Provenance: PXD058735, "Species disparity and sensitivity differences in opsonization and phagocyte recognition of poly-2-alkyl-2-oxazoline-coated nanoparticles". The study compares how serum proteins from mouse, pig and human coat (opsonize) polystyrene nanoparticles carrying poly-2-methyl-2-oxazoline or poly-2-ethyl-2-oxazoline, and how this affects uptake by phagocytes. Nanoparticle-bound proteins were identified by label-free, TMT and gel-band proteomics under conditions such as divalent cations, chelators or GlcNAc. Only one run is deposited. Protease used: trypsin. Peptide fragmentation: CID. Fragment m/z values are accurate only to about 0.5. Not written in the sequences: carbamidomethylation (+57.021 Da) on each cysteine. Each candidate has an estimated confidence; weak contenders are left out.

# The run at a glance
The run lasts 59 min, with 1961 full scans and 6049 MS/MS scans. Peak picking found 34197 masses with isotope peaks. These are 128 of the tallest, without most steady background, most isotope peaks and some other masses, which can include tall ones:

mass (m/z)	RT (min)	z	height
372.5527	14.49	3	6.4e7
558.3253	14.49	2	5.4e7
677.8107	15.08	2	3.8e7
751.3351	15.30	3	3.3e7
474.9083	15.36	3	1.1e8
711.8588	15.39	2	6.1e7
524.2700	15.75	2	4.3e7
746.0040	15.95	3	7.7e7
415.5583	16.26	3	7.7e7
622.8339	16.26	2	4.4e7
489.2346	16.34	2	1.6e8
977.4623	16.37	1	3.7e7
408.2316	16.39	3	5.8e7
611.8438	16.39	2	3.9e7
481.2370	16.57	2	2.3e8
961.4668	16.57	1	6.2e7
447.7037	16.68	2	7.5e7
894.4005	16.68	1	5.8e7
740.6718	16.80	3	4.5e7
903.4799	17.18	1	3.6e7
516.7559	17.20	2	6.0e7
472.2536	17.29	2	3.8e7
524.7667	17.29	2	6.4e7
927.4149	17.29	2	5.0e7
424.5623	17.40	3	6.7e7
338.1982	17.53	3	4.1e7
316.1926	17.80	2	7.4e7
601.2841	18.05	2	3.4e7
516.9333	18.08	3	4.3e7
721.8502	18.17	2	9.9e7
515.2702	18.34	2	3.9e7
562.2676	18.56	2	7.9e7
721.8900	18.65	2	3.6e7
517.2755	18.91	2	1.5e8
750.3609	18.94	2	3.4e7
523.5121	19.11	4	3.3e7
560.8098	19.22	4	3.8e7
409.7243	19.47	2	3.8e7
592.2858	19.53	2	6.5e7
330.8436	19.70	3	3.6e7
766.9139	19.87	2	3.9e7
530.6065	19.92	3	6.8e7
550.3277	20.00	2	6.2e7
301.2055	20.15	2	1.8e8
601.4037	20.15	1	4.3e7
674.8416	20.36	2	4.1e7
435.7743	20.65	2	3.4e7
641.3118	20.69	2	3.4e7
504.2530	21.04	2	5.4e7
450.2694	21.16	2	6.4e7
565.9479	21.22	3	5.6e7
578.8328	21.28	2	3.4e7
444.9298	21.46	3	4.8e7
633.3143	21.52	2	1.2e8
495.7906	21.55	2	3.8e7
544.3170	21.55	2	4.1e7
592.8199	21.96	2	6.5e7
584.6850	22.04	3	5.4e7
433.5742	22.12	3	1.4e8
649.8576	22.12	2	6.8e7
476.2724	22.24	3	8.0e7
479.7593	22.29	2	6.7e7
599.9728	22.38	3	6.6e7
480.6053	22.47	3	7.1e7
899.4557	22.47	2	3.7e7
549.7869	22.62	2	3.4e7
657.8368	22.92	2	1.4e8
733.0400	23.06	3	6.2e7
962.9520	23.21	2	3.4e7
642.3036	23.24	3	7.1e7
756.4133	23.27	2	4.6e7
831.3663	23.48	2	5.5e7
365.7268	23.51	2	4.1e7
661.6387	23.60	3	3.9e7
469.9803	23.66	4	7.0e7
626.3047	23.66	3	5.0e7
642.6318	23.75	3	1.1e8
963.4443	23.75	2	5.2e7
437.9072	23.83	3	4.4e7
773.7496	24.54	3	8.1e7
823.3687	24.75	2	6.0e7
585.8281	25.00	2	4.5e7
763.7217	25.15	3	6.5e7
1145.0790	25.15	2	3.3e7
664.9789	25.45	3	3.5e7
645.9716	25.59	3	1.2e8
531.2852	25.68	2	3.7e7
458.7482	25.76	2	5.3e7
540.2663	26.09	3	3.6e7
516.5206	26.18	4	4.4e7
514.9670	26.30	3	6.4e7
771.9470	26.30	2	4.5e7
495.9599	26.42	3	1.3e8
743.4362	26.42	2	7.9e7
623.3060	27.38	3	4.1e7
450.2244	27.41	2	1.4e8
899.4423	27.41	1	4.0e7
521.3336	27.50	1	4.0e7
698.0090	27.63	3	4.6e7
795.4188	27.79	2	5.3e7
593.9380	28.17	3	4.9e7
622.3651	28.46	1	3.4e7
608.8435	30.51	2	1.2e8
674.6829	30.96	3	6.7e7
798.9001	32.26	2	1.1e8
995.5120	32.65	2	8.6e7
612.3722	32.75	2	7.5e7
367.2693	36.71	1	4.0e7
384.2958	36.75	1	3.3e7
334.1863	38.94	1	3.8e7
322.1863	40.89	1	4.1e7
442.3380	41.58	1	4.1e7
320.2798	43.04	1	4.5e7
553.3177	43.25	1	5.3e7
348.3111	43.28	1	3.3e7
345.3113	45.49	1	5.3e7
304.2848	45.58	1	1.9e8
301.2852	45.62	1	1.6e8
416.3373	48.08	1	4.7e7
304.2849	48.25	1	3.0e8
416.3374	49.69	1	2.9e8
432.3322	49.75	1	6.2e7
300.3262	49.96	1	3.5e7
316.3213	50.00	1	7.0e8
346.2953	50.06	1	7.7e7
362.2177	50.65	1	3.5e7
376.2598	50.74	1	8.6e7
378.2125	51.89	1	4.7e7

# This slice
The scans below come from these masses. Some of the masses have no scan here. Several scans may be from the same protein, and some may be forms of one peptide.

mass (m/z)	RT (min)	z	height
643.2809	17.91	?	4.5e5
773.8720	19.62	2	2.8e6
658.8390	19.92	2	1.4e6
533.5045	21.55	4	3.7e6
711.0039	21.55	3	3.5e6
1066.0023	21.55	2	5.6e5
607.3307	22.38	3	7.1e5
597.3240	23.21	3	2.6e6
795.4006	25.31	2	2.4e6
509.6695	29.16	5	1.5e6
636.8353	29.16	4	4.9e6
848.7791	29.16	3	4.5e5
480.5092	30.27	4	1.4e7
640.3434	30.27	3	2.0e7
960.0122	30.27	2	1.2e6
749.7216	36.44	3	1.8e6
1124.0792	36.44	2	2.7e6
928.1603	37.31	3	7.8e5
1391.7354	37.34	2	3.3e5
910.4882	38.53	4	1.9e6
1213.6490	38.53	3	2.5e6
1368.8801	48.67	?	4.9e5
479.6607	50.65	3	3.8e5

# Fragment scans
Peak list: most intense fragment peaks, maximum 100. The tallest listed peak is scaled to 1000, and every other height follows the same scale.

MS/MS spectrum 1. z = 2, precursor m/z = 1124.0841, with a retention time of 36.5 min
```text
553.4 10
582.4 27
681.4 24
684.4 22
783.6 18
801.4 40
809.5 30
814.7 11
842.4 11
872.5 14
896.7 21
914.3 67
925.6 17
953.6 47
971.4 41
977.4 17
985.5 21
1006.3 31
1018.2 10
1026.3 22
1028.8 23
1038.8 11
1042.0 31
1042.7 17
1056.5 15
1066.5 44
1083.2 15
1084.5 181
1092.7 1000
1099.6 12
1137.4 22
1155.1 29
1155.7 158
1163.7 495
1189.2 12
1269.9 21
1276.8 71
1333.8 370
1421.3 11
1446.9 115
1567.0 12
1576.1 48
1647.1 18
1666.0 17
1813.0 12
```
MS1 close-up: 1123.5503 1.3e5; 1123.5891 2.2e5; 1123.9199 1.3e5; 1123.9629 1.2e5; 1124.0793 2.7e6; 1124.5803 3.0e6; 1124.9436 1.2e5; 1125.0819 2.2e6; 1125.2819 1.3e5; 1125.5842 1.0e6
Peaks accounted for:
mz,ion
582.4,y4
681.4,y5 +V
809.5,y6 +Q
1092.7,y8 +PW
1163.7,y9 +A
1276.8,y10 +L
1333.8,y11 +G
1446.9,y12 +I
1576.1,y13 +E
801.4,b8
971.4,b10 +IG
1084.5,b11 +L
1155.7,b12 +A
1666.0,b16
1813.0,b17 +M(+15.99)
1066.5,b11-H2O
Proposed peptide: IVEGSDAEIGLAPWQVM(+15.99)IFR
How sure: 0.99
From: Prothrombin (F2, Q19AZ8, Sus scrofa)

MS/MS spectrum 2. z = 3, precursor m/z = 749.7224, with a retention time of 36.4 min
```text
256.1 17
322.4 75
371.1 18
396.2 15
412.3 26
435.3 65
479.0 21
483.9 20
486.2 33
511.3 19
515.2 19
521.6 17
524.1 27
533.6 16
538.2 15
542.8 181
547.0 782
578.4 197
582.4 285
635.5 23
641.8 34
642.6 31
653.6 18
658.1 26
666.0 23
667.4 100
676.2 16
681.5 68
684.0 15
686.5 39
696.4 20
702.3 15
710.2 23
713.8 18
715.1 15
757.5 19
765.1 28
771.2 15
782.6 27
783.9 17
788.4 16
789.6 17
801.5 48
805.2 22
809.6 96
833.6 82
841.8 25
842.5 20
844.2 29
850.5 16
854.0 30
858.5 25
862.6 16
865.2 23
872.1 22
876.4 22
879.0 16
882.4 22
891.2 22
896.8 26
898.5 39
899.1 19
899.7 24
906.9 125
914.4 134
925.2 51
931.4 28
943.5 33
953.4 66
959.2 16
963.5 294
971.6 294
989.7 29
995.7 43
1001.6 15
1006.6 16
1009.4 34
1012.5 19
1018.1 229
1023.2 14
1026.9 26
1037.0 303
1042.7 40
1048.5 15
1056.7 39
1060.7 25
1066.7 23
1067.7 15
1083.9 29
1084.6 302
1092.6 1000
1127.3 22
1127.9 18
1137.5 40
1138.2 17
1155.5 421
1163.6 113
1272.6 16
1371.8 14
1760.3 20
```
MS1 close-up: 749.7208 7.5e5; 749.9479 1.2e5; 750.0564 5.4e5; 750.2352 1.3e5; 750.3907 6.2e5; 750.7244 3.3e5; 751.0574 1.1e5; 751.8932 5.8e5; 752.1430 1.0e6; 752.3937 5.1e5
The same neutral mass as scan 1, in a different charge state and at about the same time. The peaks in common include scan 1's b10, b11, b12, y4, y5, y6, y8 and y9.
Peaks accounted for:
mz,ion
322.4,y2 +FR
435.3,y3 +I
582.4,y4 +M(+15.99)
681.5,y5 +V
809.6,y6 +Q
995.7,y7 +W
1092.6,y8 +P
547.0,y8++
1163.6,y9 +A
667.4,y11++ +GL
925.2,y16++
1018.1,y18++ +EG
801.5,b8
914.4,b9 +I
971.6,b10 +G
1084.6,b11 +L
542.8,b11++
1155.5,b12 +A
578.4,b12++
833.6,b16++
906.9,b17++ +M(+15.99)
963.5,b18++ +I
1037.0,b19++ +F
Proposed peptide: IVEGSDAEIGLAPWQVM(+15.99)IFR
How sure: 0.99
From: Prothrombin (F2, Q19AZ8, Sus scrofa)

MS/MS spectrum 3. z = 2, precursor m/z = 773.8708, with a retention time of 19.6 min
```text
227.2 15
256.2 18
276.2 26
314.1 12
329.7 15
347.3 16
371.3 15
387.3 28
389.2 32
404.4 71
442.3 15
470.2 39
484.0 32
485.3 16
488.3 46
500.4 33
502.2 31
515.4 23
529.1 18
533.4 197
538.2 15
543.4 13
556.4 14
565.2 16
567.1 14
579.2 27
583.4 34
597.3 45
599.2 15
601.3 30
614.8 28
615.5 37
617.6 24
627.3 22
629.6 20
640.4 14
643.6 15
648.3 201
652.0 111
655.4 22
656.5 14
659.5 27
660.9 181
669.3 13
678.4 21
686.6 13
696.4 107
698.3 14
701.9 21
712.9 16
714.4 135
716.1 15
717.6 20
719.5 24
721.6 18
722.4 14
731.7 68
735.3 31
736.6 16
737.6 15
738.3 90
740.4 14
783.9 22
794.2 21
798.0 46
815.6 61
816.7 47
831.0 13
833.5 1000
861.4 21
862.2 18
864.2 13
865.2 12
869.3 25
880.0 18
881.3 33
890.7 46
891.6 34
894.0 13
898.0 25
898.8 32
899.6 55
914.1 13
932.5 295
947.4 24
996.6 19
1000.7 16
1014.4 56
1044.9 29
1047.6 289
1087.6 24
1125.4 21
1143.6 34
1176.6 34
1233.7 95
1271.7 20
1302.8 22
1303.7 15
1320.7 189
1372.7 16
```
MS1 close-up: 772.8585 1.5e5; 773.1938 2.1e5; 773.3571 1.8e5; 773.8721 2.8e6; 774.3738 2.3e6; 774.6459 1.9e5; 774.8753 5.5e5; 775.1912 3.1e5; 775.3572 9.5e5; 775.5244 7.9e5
Peaks accounted for:
mz,ion
276.2,y2 +TR
404.4,y4 +GA
533.4,y5 +E
648.3,y6 +D
833.5,y8 +GQ
932.5,y9 +V
1047.6,y10 +D
1176.6,y11 +E
1233.7,y12 +G
617.6,y12++
1320.7,y13 +S
660.9,y13++
717.6,y14++ +L
500.4,b5
615.5,b6 +D
714.4,b7 +V
899.6,b9 +GQ
1014.4,b10 +D
1143.6,b11 +E
387.3,y4-NH3
815.6,y8-H2O
1302.8,y13-H2O
652.0,y13-H2O++
597.3,b6-H2O
696.4,b7-H2O
Proposed peptide: LLSGEDVGQDEGATR
How sure: 0.99
From: Spectrin beta chain (SPTB, A0A4X1UEV8, Sus scrofa)

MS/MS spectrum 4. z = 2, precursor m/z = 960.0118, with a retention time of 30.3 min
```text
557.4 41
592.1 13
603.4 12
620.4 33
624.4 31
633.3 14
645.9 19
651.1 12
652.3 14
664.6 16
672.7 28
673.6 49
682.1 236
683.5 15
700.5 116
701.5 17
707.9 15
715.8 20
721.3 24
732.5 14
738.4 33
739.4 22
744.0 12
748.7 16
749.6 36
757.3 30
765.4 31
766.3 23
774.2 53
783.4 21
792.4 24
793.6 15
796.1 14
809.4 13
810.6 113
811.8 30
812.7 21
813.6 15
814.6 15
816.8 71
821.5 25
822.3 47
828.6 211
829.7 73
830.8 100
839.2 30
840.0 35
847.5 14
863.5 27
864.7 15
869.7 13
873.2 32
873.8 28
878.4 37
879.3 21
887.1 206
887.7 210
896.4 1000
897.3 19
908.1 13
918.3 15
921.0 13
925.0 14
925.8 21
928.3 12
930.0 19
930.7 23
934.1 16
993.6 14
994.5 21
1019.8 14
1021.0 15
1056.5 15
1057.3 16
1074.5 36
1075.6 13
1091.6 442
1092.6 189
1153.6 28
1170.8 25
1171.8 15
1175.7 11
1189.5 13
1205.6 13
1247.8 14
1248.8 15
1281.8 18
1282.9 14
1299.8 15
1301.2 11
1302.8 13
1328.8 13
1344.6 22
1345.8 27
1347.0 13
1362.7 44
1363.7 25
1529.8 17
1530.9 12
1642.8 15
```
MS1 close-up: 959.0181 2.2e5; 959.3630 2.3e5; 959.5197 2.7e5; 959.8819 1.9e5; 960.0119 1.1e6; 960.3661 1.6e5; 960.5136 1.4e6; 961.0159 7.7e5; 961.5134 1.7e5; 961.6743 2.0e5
Peaks accounted for:
mz,ion
557.4,y5
828.6,y7 +RD
1170.8,y10 +NLD
620.4,b4
749.6,b5 +E
863.5,b6 +N
1091.6,b8 +LD
1362.7,b10 +RD
682.1,b10++
830.8,b13++ +IAL
887.1,b14++ +L
810.6,y7-H2O
1074.5,b8-NH3
1344.6,b10-H2O
1345.8,b10-NH3
811.8,y7-H2O 13C
829.7,y7 13C
864.7,b6 13C
1075.6,b8-NH3 13C
1092.6,b8 13C
1171.8,y10 13C
1347.0,b10-NH3 13C
1363.7,b10 13C
Proposed peptide: YNWRENLDRDIALLK
How sure: 0.99
From: Prothrombin (F2, Q19AZ8, Sus scrofa)

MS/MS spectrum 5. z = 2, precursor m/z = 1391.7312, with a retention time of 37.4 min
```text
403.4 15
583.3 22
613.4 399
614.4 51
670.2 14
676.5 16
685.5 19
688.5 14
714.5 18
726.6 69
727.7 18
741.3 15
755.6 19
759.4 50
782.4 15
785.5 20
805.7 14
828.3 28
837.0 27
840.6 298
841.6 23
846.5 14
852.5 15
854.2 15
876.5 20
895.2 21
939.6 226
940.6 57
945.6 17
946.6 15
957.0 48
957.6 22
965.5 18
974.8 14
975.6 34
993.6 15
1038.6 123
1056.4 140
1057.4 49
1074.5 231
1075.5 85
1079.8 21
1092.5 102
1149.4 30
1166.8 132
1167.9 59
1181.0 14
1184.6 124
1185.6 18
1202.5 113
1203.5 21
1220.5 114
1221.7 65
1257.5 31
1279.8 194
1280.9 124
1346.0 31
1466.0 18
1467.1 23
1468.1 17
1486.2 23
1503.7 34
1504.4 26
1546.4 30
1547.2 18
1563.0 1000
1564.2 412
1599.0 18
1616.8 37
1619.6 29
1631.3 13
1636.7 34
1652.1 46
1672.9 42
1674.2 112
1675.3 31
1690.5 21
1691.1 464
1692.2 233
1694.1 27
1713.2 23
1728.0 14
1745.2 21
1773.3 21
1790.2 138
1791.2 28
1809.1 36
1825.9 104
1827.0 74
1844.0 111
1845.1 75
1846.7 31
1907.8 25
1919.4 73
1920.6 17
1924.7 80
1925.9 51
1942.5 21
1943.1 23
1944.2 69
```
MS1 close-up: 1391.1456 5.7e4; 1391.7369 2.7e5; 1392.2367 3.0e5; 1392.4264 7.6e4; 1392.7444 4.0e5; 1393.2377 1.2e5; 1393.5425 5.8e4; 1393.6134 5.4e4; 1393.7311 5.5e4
Peaks accounted for:
mz,ion
613.4,y5
726.6,y6 +L
840.6,y7 +N
939.6,y8 +V
1038.6,y9 +V
1166.8,y10 +Q
1279.8,y11 +L
1563.0,y14 +PSV
1691.1,y15 +Q
1790.2,y16 +V
1092.5,b10
1220.5,b11 +Q
1503.7,b14 +PSV
1616.8,b15 +L
1844.0,b17 +QV
1943.1,b18 +V
759.4,b7-H2O
1074.5,b10-H2O
1202.5,b11-H2O
1825.9,b17-H2O
614.4,y5 13C
727.7,y6 13C
841.6,y7 13C
940.6,y8 13C
1075.5,b10-H2O 13C
1167.9,y10 13C
1221.7,b11 13C
1280.9,y11 13C
1692.2,y15 13C
1791.2,y16 13C
1845.1,b17 13C
Proposed peptide: ETWTTSASEVQPSVLQVVNLPIVER
How sure: 0.99
From: Prothrombin (F2, Q19AZ8, Sus scrofa)

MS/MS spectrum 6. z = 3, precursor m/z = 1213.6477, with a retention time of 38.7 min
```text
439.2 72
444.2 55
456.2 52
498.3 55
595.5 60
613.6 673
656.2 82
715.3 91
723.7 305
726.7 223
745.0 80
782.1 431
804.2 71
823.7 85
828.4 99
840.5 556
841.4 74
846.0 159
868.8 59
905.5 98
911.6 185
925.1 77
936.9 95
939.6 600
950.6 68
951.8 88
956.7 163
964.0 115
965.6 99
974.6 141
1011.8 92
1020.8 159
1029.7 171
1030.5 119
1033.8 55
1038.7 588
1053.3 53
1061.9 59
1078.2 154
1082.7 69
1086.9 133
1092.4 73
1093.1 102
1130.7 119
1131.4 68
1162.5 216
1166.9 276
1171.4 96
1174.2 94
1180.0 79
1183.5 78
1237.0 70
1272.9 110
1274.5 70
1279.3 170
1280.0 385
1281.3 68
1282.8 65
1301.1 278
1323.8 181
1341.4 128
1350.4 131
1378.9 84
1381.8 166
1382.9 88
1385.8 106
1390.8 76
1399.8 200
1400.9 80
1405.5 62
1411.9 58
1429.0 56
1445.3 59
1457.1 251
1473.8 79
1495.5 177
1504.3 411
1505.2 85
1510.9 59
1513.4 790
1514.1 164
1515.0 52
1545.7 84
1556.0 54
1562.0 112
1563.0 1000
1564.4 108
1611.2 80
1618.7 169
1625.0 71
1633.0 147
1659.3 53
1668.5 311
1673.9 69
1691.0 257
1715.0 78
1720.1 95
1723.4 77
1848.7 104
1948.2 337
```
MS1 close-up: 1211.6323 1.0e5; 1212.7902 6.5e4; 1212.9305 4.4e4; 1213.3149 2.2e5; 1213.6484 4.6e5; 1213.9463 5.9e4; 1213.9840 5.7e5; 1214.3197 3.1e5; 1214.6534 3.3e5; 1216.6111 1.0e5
Peaks accounted for:
mz,ion
613.6,y5
726.7,y6 +L
840.5,y7 +N
939.6,y8 +V
1038.7,y9 +V
1166.9,y10 +Q
1280.0,y11 +L
1378.9,y12 +V
1563.0,y14 +PS
846.0,y15++ +Q
1082.7,y20++
444.2,b4
1272.9,b11
1633.0,b15
925.1,b17++ +SE
1948.2,b18 +V
974.6,b18++
1130.7,b21++ +QPS
1180.0,b22++ +V
1237.0,b23++ +L
1301.1,b24++ +Q
1350.4,b25++ +V
1399.8,b26++ +V
1457.1,b27++ +N
1513.4,b28++ +L
1618.7,b30++ +PI
498.3,y4-H2O
595.5,y5-H2O
1020.8,y9-H2O
1029.7,b19-H2O++
1078.2,b20-H2O++
1171.4,b22-H2O++
1341.4,b25-H2O++
1390.8,b26-H2O++
1086.9,b20++ or b10
1562.0,b29++ or b14
1691.0,y15 or y30++
841.4,y7 13C
Proposed peptide: VTGWGNLKETWTTSASEVQPSVLQVVNLPIVER as its M+1 isotope
How sure: 0.98
From: Prothrombin (F2, Q19AZ8, Sus scrofa)

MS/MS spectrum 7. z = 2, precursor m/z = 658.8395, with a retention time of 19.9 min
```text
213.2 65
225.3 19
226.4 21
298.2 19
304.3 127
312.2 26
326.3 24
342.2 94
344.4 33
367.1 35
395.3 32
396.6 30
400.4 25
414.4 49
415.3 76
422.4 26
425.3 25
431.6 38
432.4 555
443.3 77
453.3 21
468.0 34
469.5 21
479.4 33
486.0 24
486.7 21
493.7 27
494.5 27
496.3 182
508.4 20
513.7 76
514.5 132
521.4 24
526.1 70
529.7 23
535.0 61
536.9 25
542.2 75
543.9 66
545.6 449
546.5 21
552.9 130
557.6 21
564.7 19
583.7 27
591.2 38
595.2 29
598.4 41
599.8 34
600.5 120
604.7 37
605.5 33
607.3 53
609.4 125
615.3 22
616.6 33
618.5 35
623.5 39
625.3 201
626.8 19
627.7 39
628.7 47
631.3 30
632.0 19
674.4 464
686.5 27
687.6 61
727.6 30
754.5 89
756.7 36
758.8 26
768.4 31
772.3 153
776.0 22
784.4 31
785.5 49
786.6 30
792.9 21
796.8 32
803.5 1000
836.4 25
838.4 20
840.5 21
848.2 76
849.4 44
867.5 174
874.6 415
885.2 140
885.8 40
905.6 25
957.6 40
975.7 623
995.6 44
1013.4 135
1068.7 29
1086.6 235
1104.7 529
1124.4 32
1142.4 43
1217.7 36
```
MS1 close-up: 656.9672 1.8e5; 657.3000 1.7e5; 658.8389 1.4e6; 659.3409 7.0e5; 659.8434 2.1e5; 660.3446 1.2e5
Peaks accounted for:
mz,ion
304.3,y2 +ER
432.4,y3 +Q
545.6,y4 +I
674.4,y5 +E
803.5,y6 +E
874.6,y7 +A
975.7,y8 +T
1104.7,y9 +E
552.9,y9++
1217.7,y10 +L
609.4,y10++
213.2,b2 +VL
342.2,b3 +E
443.3,b4 +T
514.5,b5 +A
772.3,b7 +EE
1013.4,b9 +IQ
414.4,y3-H2O
785.5,y6-H2O
957.6,y8-H2O
1086.6,y9-H2O
600.5,y10-H2O++
425.3,b4-H2O
496.3,b5-H2O
625.3,b6-H2O
754.5,b7-H2O
867.5,b8-H2O
995.6,b9-H2O
546.5,y4 13C
Proposed peptide: VLETAEEIQER
How sure: 0.99
From: Spectrin alpha chain, erythrocytic 1 (SPTA1, A0A8D1I5R7, Sus scrofa)

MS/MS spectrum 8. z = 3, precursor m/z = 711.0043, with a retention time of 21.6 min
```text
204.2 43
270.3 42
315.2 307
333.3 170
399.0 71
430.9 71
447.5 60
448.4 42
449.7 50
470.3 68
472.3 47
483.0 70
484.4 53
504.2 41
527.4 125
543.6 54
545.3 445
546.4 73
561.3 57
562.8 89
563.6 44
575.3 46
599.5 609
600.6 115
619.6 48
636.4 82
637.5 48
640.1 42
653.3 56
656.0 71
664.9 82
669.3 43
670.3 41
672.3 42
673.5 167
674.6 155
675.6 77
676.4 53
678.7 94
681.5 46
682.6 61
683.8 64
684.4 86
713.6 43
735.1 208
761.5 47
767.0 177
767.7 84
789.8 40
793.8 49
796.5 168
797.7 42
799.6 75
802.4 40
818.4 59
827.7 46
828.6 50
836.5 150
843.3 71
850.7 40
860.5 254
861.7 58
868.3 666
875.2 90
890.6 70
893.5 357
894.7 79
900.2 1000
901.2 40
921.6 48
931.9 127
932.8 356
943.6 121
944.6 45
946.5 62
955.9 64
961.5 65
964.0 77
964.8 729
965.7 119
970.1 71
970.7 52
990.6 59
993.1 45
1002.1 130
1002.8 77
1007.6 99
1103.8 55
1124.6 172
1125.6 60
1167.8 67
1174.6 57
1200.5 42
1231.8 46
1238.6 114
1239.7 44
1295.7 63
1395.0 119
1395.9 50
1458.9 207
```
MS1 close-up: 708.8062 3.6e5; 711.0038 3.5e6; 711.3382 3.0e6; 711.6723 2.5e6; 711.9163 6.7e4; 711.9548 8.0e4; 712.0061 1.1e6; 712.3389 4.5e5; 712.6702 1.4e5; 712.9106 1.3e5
Peaks accounted for:
mz,ion
204.2,y2 +GK
333.3,y3 +E
545.3,y5 +PD
673.5,y6 +K
836.5,y7 +Y
893.5,y8 +G
483.0,y9++ +A
1124.6,y10 +C
562.8,y10++
636.4,y11++ +F
767.0,y13++ +NM(+15.99)
875.2,y15++ +TD
931.9,y16++ +I
270.3,b2 +IR
484.4,b4 +IT
599.5,b5 +D
713.6,b6 +N
860.5,b7 +M(+15.99)
1007.6,b8 +F
1238.6,b10 +CA
1295.7,b11 +G
900.2,b15++
964.8,b16++ +E
993.1,b17++ +G
527.4,y5-H2O
946.5,y9-H2O
990.6,b8-NH3
546.4,y5 13C
600.6,b5 13C
861.7,b7 13C
894.7,y8 13C
1125.6,y10 13C
1239.7,b10 13C
Proposed peptide: IRITDNM(+15.99)FCAGYKPDEGK
How sure: 0.99
From: Prothrombin (F2, Q19AZ8, Sus scrofa)

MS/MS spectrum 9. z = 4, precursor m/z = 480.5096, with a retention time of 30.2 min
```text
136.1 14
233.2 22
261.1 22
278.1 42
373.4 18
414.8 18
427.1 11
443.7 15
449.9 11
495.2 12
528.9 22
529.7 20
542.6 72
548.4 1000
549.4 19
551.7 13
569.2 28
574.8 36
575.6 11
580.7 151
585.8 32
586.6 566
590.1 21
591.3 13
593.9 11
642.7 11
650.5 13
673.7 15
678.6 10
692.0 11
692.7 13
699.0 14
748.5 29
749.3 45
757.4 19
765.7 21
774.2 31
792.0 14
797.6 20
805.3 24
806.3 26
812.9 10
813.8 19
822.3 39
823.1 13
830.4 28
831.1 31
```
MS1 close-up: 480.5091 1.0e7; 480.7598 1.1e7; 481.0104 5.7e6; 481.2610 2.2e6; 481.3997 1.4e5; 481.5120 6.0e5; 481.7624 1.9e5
Peaks accounted for:
mz,ion
528.9,y9++
548.4,y13+++
278.1,b2 +YN
749.3,b5 +WRE
830.4,b13++
261.1,b2-NH3
Proposed peptide: YNWRENLDRDIALLK
How sure: 0.99
From: Prothrombin (F2, Q19AZ8, Sus scrofa)

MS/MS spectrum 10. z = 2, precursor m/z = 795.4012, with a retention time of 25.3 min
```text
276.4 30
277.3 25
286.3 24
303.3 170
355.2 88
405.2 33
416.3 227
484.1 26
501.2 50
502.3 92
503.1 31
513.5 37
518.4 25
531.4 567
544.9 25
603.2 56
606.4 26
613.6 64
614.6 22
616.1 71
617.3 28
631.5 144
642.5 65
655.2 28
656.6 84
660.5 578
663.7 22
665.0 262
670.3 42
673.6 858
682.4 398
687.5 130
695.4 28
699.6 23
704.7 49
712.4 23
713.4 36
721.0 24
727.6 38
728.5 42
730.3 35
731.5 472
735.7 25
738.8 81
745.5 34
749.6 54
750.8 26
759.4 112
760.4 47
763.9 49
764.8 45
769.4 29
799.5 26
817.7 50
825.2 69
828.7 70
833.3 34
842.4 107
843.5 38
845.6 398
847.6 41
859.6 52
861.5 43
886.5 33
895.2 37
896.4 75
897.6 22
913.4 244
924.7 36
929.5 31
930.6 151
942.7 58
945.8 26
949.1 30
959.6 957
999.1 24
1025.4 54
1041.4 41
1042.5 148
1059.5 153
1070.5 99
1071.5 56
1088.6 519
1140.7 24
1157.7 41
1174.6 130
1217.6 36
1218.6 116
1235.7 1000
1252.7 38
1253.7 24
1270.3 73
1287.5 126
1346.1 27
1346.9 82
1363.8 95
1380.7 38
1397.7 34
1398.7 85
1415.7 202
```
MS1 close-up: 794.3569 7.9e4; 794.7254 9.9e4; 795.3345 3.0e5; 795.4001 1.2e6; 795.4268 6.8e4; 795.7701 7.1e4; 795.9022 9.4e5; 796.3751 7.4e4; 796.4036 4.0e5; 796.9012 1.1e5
Peaks accounted for:
mz,ion
303.3,y2 +QR
416.3,y3 +L
531.4,y4 +D
660.5,y5 +E
731.5,y6 +A
845.6,y7 +N
959.6,y8 +N
1088.6,y9 +E
1235.7,y10 +F
1363.8,y11 +Q
682.4,y11++
738.8,y12++ +L
355.2,b3 +LLQ
502.3,b4 +F
631.5,b5 +E
745.5,b6 +N
859.6,b7 +N
930.6,b8 +A
1059.5,b9 +E
1174.6,b10 +D
1415.7,b12 +LQ
286.3,y2-NH3
513.5,y4-H2O
642.5,y5-H2O
713.4,y6-H2O
1217.6,y10-H2O
1218.6,y10-NH3
673.6,y11-H2O++
728.5,b6-NH3
1042.5,b9-NH3
1157.7,b10-NH3
1397.7,b12-H2O
1398.7,b12-NH3
Proposed peptide: LLQFENNAEDLQR
How sure: 0.99
From: Spectrin alpha chain, erythrocytic 1 (SPTA1, A0A8D1I5R7, Sus scrofa)

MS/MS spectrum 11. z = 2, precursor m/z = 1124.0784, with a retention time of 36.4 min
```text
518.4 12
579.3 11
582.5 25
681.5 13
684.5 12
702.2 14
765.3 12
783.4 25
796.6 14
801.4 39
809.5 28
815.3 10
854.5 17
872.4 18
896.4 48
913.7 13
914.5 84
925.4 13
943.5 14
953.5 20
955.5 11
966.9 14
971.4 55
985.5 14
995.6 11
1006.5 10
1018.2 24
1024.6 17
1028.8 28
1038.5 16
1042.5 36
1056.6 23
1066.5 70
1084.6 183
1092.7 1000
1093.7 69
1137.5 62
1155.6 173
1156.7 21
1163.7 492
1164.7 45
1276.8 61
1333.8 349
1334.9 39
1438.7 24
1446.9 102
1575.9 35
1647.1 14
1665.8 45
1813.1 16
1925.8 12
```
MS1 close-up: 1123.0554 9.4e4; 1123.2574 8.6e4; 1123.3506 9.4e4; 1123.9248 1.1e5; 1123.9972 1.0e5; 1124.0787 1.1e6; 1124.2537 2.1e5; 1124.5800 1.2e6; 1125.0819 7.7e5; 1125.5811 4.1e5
Same neutral mass as scan 2, at another charge and at about the same time. Shared peaks include scan 2's b12, y4, y5, y6, y7, y8, y9 and y18++.
Peaks accounted for:
mz,ion
582.5,y4
681.5,y5 +V
809.5,y6 +Q
995.6,y7 +W
1092.7,y8 +P
1163.7,y9 +A
1276.8,y10 +L
1333.8,y11 +G
1446.9,y12 +I
1575.9,y13 +E
1018.2,y18++
801.4,b8
914.5,b9 +I
971.4,b10 +G
1084.6,b11 +L
1155.6,b12 +A
1438.7,b14 +PW
1665.8,b16 +QV
783.4,b8-H2O
896.4,b9-H2O
953.5,b10-H2O
1066.5,b11-H2O
1137.5,b12-H2O
1056.6,a11
1093.7,y8 13C
1156.7,b12 13C
1164.7,y9 13C
1334.9,y11 13C
Proposed peptide: IVEGSDAEIGLAPWQVM(+15.99)IFR
How sure: 0.99
From: Prothrombin (F2, Q19AZ8, Sus scrofa)

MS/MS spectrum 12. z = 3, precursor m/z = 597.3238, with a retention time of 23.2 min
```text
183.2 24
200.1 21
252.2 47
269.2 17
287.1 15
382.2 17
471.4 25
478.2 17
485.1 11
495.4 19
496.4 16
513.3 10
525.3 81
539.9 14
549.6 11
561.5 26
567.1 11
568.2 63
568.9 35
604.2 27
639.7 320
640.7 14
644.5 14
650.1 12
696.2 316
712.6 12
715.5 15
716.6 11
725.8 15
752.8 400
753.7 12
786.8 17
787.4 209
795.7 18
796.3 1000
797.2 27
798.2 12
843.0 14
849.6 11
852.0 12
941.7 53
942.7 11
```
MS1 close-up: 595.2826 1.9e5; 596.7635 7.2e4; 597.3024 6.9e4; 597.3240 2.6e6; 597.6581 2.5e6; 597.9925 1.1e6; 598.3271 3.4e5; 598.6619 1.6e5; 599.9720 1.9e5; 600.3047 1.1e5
Peaks accounted for:
mz,ion
941.7,y8
471.4,y8++
604.2,y11++ +AGH
639.7,y12++ +A
696.2,y13++ +L
752.8,y14++ +L
796.3,y15++ +S
200.1,b2 +AQ
525.3,y15-H2O+++
183.2,b2-NH3
787.4,y15-H2O++ or y15-NH3++
942.7,y8 13C
Proposed peptide: AQSLLAAGHPEGEQIIR
How sure: 0.99
From: Spectrin beta chain (SPTB, A0A4X1UEV8, Sus scrofa)

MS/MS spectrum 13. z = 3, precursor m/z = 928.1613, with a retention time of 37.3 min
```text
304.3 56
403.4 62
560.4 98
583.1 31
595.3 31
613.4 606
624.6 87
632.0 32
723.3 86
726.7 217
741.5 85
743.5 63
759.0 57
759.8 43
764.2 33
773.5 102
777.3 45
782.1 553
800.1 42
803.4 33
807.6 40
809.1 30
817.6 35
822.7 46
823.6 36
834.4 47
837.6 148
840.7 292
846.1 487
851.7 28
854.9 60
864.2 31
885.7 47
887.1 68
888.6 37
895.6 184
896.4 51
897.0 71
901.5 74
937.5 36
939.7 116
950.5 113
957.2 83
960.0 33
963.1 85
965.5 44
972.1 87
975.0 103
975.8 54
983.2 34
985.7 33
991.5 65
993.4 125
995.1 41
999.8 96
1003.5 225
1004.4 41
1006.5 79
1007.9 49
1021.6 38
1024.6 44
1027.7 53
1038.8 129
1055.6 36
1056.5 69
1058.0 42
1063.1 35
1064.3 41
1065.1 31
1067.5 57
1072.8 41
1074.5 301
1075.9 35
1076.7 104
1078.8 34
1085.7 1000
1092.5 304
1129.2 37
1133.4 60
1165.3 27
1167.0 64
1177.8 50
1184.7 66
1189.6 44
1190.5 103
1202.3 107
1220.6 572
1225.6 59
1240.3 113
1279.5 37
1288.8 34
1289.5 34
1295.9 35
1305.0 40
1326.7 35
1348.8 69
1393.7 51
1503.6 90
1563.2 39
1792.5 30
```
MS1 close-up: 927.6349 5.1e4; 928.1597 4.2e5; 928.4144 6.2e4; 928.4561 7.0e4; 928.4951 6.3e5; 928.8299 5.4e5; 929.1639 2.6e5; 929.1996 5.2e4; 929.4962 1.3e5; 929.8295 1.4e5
The same neutral mass as scan 5, at another charge and at about the same time. Shared peaks include scan 5's b14, y5, y6, y7, y8, y9, y10 and y14.
Peaks accounted for:
mz,ion
304.3,y2 +ER
403.4,y3 +V
613.4,y5 +PI
726.7,y6 +L
840.7,y7 +N
939.7,y8 +V
1038.8,y9 +V
1167.0,y10 +Q
1563.2,y14
782.1,y14++
846.1,y15++ +Q
895.6,y16++ +V
1003.5,y18++ +SE
1133.4,y21++ +TSA
777.3,b7
993.4,b9 +SE
1092.5,b10 +V
1220.6,b11 +Q
1503.6,b14 +PSV
809.1,b15++ +L
972.1,b18++ +QVV
1085.7,b20++ +NL
1190.5,b22++ +PI
1240.3,b23++ +V
1305.0,b24++ +E
595.3,y5-H2O
1074.5,b10-H2O
963.1,b18-H2O++
1076.7,b20-H2O++
Proposed peptide: ETWTTSASEVQPSVLQVVNLPIVER
How sure: 0.99
From: Prothrombin (F2, Q19AZ8, Sus scrofa)

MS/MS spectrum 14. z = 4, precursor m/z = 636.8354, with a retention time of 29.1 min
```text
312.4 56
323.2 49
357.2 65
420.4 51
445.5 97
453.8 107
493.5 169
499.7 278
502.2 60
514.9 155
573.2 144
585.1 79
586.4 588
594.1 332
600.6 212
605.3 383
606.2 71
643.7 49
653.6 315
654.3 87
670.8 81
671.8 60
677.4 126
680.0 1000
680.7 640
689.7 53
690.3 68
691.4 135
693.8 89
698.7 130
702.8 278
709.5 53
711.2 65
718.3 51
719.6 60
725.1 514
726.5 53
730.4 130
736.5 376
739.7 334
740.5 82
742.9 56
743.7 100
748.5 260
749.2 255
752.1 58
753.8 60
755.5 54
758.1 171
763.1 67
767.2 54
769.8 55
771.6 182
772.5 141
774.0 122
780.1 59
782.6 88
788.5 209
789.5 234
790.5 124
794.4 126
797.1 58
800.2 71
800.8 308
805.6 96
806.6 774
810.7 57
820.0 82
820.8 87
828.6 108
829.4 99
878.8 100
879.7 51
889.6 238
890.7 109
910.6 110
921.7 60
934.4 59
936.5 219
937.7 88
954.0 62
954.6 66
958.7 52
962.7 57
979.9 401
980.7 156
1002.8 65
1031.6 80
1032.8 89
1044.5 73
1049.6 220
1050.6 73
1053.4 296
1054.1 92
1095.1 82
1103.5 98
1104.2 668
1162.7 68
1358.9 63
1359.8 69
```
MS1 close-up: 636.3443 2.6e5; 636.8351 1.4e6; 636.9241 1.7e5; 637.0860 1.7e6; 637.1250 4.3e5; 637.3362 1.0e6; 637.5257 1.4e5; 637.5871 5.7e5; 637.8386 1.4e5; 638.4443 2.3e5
Peaks accounted for:
mz,ion
420.4,y4
677.4,y6 +KE
889.6,y8 +PD
445.5,y8++
1002.8,y9 +L
1162.7,y10 +C
1358.9,y12 +PV
680.0,y12++
453.8,y12+++
748.5,y13++ +H
499.7,y13+++
878.8,y15++ +FI
586.4,y15+++
979.9,y17++ +SD
653.6,y17+++
1053.4,y18++ +F
1103.5,y19++ +T
736.5,y19+++
774.0,y20+++ +I
806.6,y21+++ +P
789.5,b7
936.5,b8 +F
1049.6,b9 +I
594.1,b10++ +H
828.6,b14++
739.7,y13-H2O++
771.6,b7-H2O
1031.6,b9-H2O
1054.1,b18-H2O++
790.5,b7 13C
890.7,y8 13C
937.7,b8 13C
1050.6,b9 13C
Proposed peptide: KPITFSDFIHPVCLPDKETATK
How sure: 0.98
From: a variant or close relative of Prothrombin (F2, Q19AZ8, Sus scrofa)

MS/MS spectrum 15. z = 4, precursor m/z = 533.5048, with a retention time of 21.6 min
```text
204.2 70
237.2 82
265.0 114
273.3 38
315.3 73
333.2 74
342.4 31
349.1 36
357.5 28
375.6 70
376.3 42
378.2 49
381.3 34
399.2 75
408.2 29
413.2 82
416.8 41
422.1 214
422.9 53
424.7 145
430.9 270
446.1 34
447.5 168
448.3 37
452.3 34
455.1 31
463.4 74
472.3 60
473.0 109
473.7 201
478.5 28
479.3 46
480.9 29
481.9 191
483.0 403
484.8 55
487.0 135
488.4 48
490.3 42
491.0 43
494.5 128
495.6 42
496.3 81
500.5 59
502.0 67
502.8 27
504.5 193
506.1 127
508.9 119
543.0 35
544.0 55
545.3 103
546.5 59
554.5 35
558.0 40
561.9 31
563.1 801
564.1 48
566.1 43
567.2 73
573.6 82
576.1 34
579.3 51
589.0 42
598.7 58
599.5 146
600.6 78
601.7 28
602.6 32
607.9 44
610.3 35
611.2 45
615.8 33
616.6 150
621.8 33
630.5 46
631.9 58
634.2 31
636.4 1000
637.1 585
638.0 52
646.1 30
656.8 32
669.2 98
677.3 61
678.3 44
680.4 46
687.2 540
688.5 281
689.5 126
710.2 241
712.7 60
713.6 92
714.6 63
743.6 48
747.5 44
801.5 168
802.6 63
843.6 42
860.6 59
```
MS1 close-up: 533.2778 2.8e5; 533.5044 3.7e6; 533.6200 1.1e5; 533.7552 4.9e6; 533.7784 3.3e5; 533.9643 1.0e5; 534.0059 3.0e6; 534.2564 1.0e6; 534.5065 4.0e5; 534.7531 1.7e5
The same neutral mass as scan 8, at another charge and at about the same time. Recurring here: scan 8's b6, b7, y2, y3, y5, y9++, y10++ and y11++.
Peaks accounted for:
mz,ion
204.2,y2 +GK
333.2,y3 +E
545.3,y5 +PD
447.5,y8++ +GYK
483.0,y9++ +A
563.1,y10++ +C
636.4,y11++ +F
424.7,y11+++
710.2,y12++ +M(+15.99)
599.5,b5
713.6,b6 +N
860.6,b7 +M(+15.99)
430.9,b7++
504.5,b8++ +F
473.7,y12+++ or y9-H2O++
Proposed peptide: IRITDNM(+15.99)FCAGYKPDEGK
How sure: 0.99
From: Prothrombin (F2, Q19AZ8, Sus scrofa)

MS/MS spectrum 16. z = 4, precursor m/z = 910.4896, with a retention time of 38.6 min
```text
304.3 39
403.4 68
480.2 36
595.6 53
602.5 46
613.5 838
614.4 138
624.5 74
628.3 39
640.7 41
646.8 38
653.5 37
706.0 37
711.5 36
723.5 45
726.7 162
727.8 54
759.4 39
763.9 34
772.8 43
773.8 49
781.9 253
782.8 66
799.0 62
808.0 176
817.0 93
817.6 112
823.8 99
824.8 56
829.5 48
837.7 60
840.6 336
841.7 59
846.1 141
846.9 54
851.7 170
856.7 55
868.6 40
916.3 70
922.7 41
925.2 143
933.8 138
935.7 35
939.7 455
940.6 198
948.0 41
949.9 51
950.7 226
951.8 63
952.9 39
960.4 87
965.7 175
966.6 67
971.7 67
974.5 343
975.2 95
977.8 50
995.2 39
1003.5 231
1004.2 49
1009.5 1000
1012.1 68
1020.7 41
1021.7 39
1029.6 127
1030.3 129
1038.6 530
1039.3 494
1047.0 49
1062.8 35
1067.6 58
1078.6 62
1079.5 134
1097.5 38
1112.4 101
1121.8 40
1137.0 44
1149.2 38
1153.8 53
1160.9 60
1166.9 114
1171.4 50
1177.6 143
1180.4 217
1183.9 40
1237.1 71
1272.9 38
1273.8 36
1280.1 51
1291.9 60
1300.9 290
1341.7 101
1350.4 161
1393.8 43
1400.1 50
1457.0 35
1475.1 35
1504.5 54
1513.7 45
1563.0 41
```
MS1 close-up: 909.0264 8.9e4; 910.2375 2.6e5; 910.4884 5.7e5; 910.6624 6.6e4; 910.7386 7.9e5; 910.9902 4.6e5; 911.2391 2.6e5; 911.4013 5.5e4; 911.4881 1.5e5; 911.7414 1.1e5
Peaks accounted for:
mz,ion
304.3,y2 +ER
403.4,y3 +V
613.5,y5 +PI
726.7,y6 +L
840.6,y7 +N
939.7,y8 +V
1166.9,y10 +QV
1563.0,y14
846.1,y15++ +Q
960.4,y17++ +EV
1003.5,y18++ +S
1039.3,y19++ +A
1183.9,y22++ +TTS
856.7,b8
817.0,b15++
925.2,b17++ +SE
974.5,b18++ +V
1038.6,b19++ +Q
1180.4,b22++ +PSV
1300.9,b24++ +LQ
1350.4,b25++ +V
1020.7,y9-H2O
711.5,b7-NH3
851.7,b16-H2O++
965.7,b18-H2O++
1029.6,b19-H2O++
1030.3,y19-H2O++ or b19-NH3++
614.4,y5 13C
727.8,y6 13C
841.7,y7 13C
940.6,y8 13C
Proposed peptide: VTGWGNLKETWTTSASEVQPSVLQVVNLPIVER as its M+1 isotope
How sure: 0.80
Also possible: VTGWGNLKETWTTSASEVQ(+0.98)PSVLQVVNLPIVER (prob. 0.10); VTGWGN(+0.98)LKETWTTSASEVQPSVLQVVNLPIVER (prob. 0.05)
From: Prothrombin (F2, Q19AZ8, Sus scrofa)

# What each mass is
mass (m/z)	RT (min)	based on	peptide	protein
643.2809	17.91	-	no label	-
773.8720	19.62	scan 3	LLSGEDVGQDEGATR	SPTB
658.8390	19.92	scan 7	VLETAEEIQER	SPTA1
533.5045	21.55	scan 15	IRITDNM(+15.99)FCAGYKPDEGK	F2
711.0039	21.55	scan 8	IRITDNM(+15.99)FCAGYKPDEGK	F2
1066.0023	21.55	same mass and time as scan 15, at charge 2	IRITDNM(+15.99)FCAGYKPDEGK	F2
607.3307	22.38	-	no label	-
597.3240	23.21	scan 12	AQSLLAAGHPEGEQIIR	SPTB
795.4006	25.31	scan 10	LLQFENNAEDLQR	SPTA1
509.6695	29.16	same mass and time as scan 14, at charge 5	KPITFSDFIHPVCLPDKETATK	a variant or close relative of F2
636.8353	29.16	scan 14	KPITFSDFIHPVCLPDKETATK	a variant or close relative of F2
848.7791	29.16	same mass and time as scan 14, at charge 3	KPITFSDFIHPVCLPDKETATK	a variant or close relative of F2
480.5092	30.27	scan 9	YNWRENLDRDIALLK	F2
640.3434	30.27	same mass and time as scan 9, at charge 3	YNWRENLDRDIALLK	F2
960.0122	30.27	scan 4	YNWRENLDRDIALLK	F2
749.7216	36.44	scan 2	IVEGSDAEIGLAPWQVM(+15.99)IFR	F2
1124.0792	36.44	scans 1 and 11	IVEGSDAEIGLAPWQVM(+15.99)IFR	F2
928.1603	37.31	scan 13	ETWTTSASEVQPSVLQVVNLPIVER	F2
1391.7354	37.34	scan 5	ETWTTSASEVQPSVLQVVNLPIVER	F2
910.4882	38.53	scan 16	VTGWGNLKETWTTSASEVQPSVLQVVNLPIVER as its M+1 isotope (uncertain)	F2
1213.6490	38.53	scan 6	VTGWGNLKETWTTSASEVQPSVLQVVNLPIVER as its M+1 isotope	F2
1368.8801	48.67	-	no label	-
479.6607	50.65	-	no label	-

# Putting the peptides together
- Scans 1, 2, 4, 5, 6, 8, 9, 11, 13, 14, 15 and 16: 6 peptides of Prothrombin (F2, Q19AZ8, Sus scrofa) or of its close relatives.
- Scans 3 and 12: 2 peptides of Spectrin beta chain (SPTB, A0A4X1UEV8, Sus scrofa). These scans cover residues 869-883 and 1751-1767 of its 2434 residues.
- Scans 7 and 10: 2 peptides of Spectrin alpha chain, erythrocytic 1 (SPTA1, A0A8D1I5R7, Sus scrofa). These scans cover residues 17-27 and 689-701 of its 2417 residues.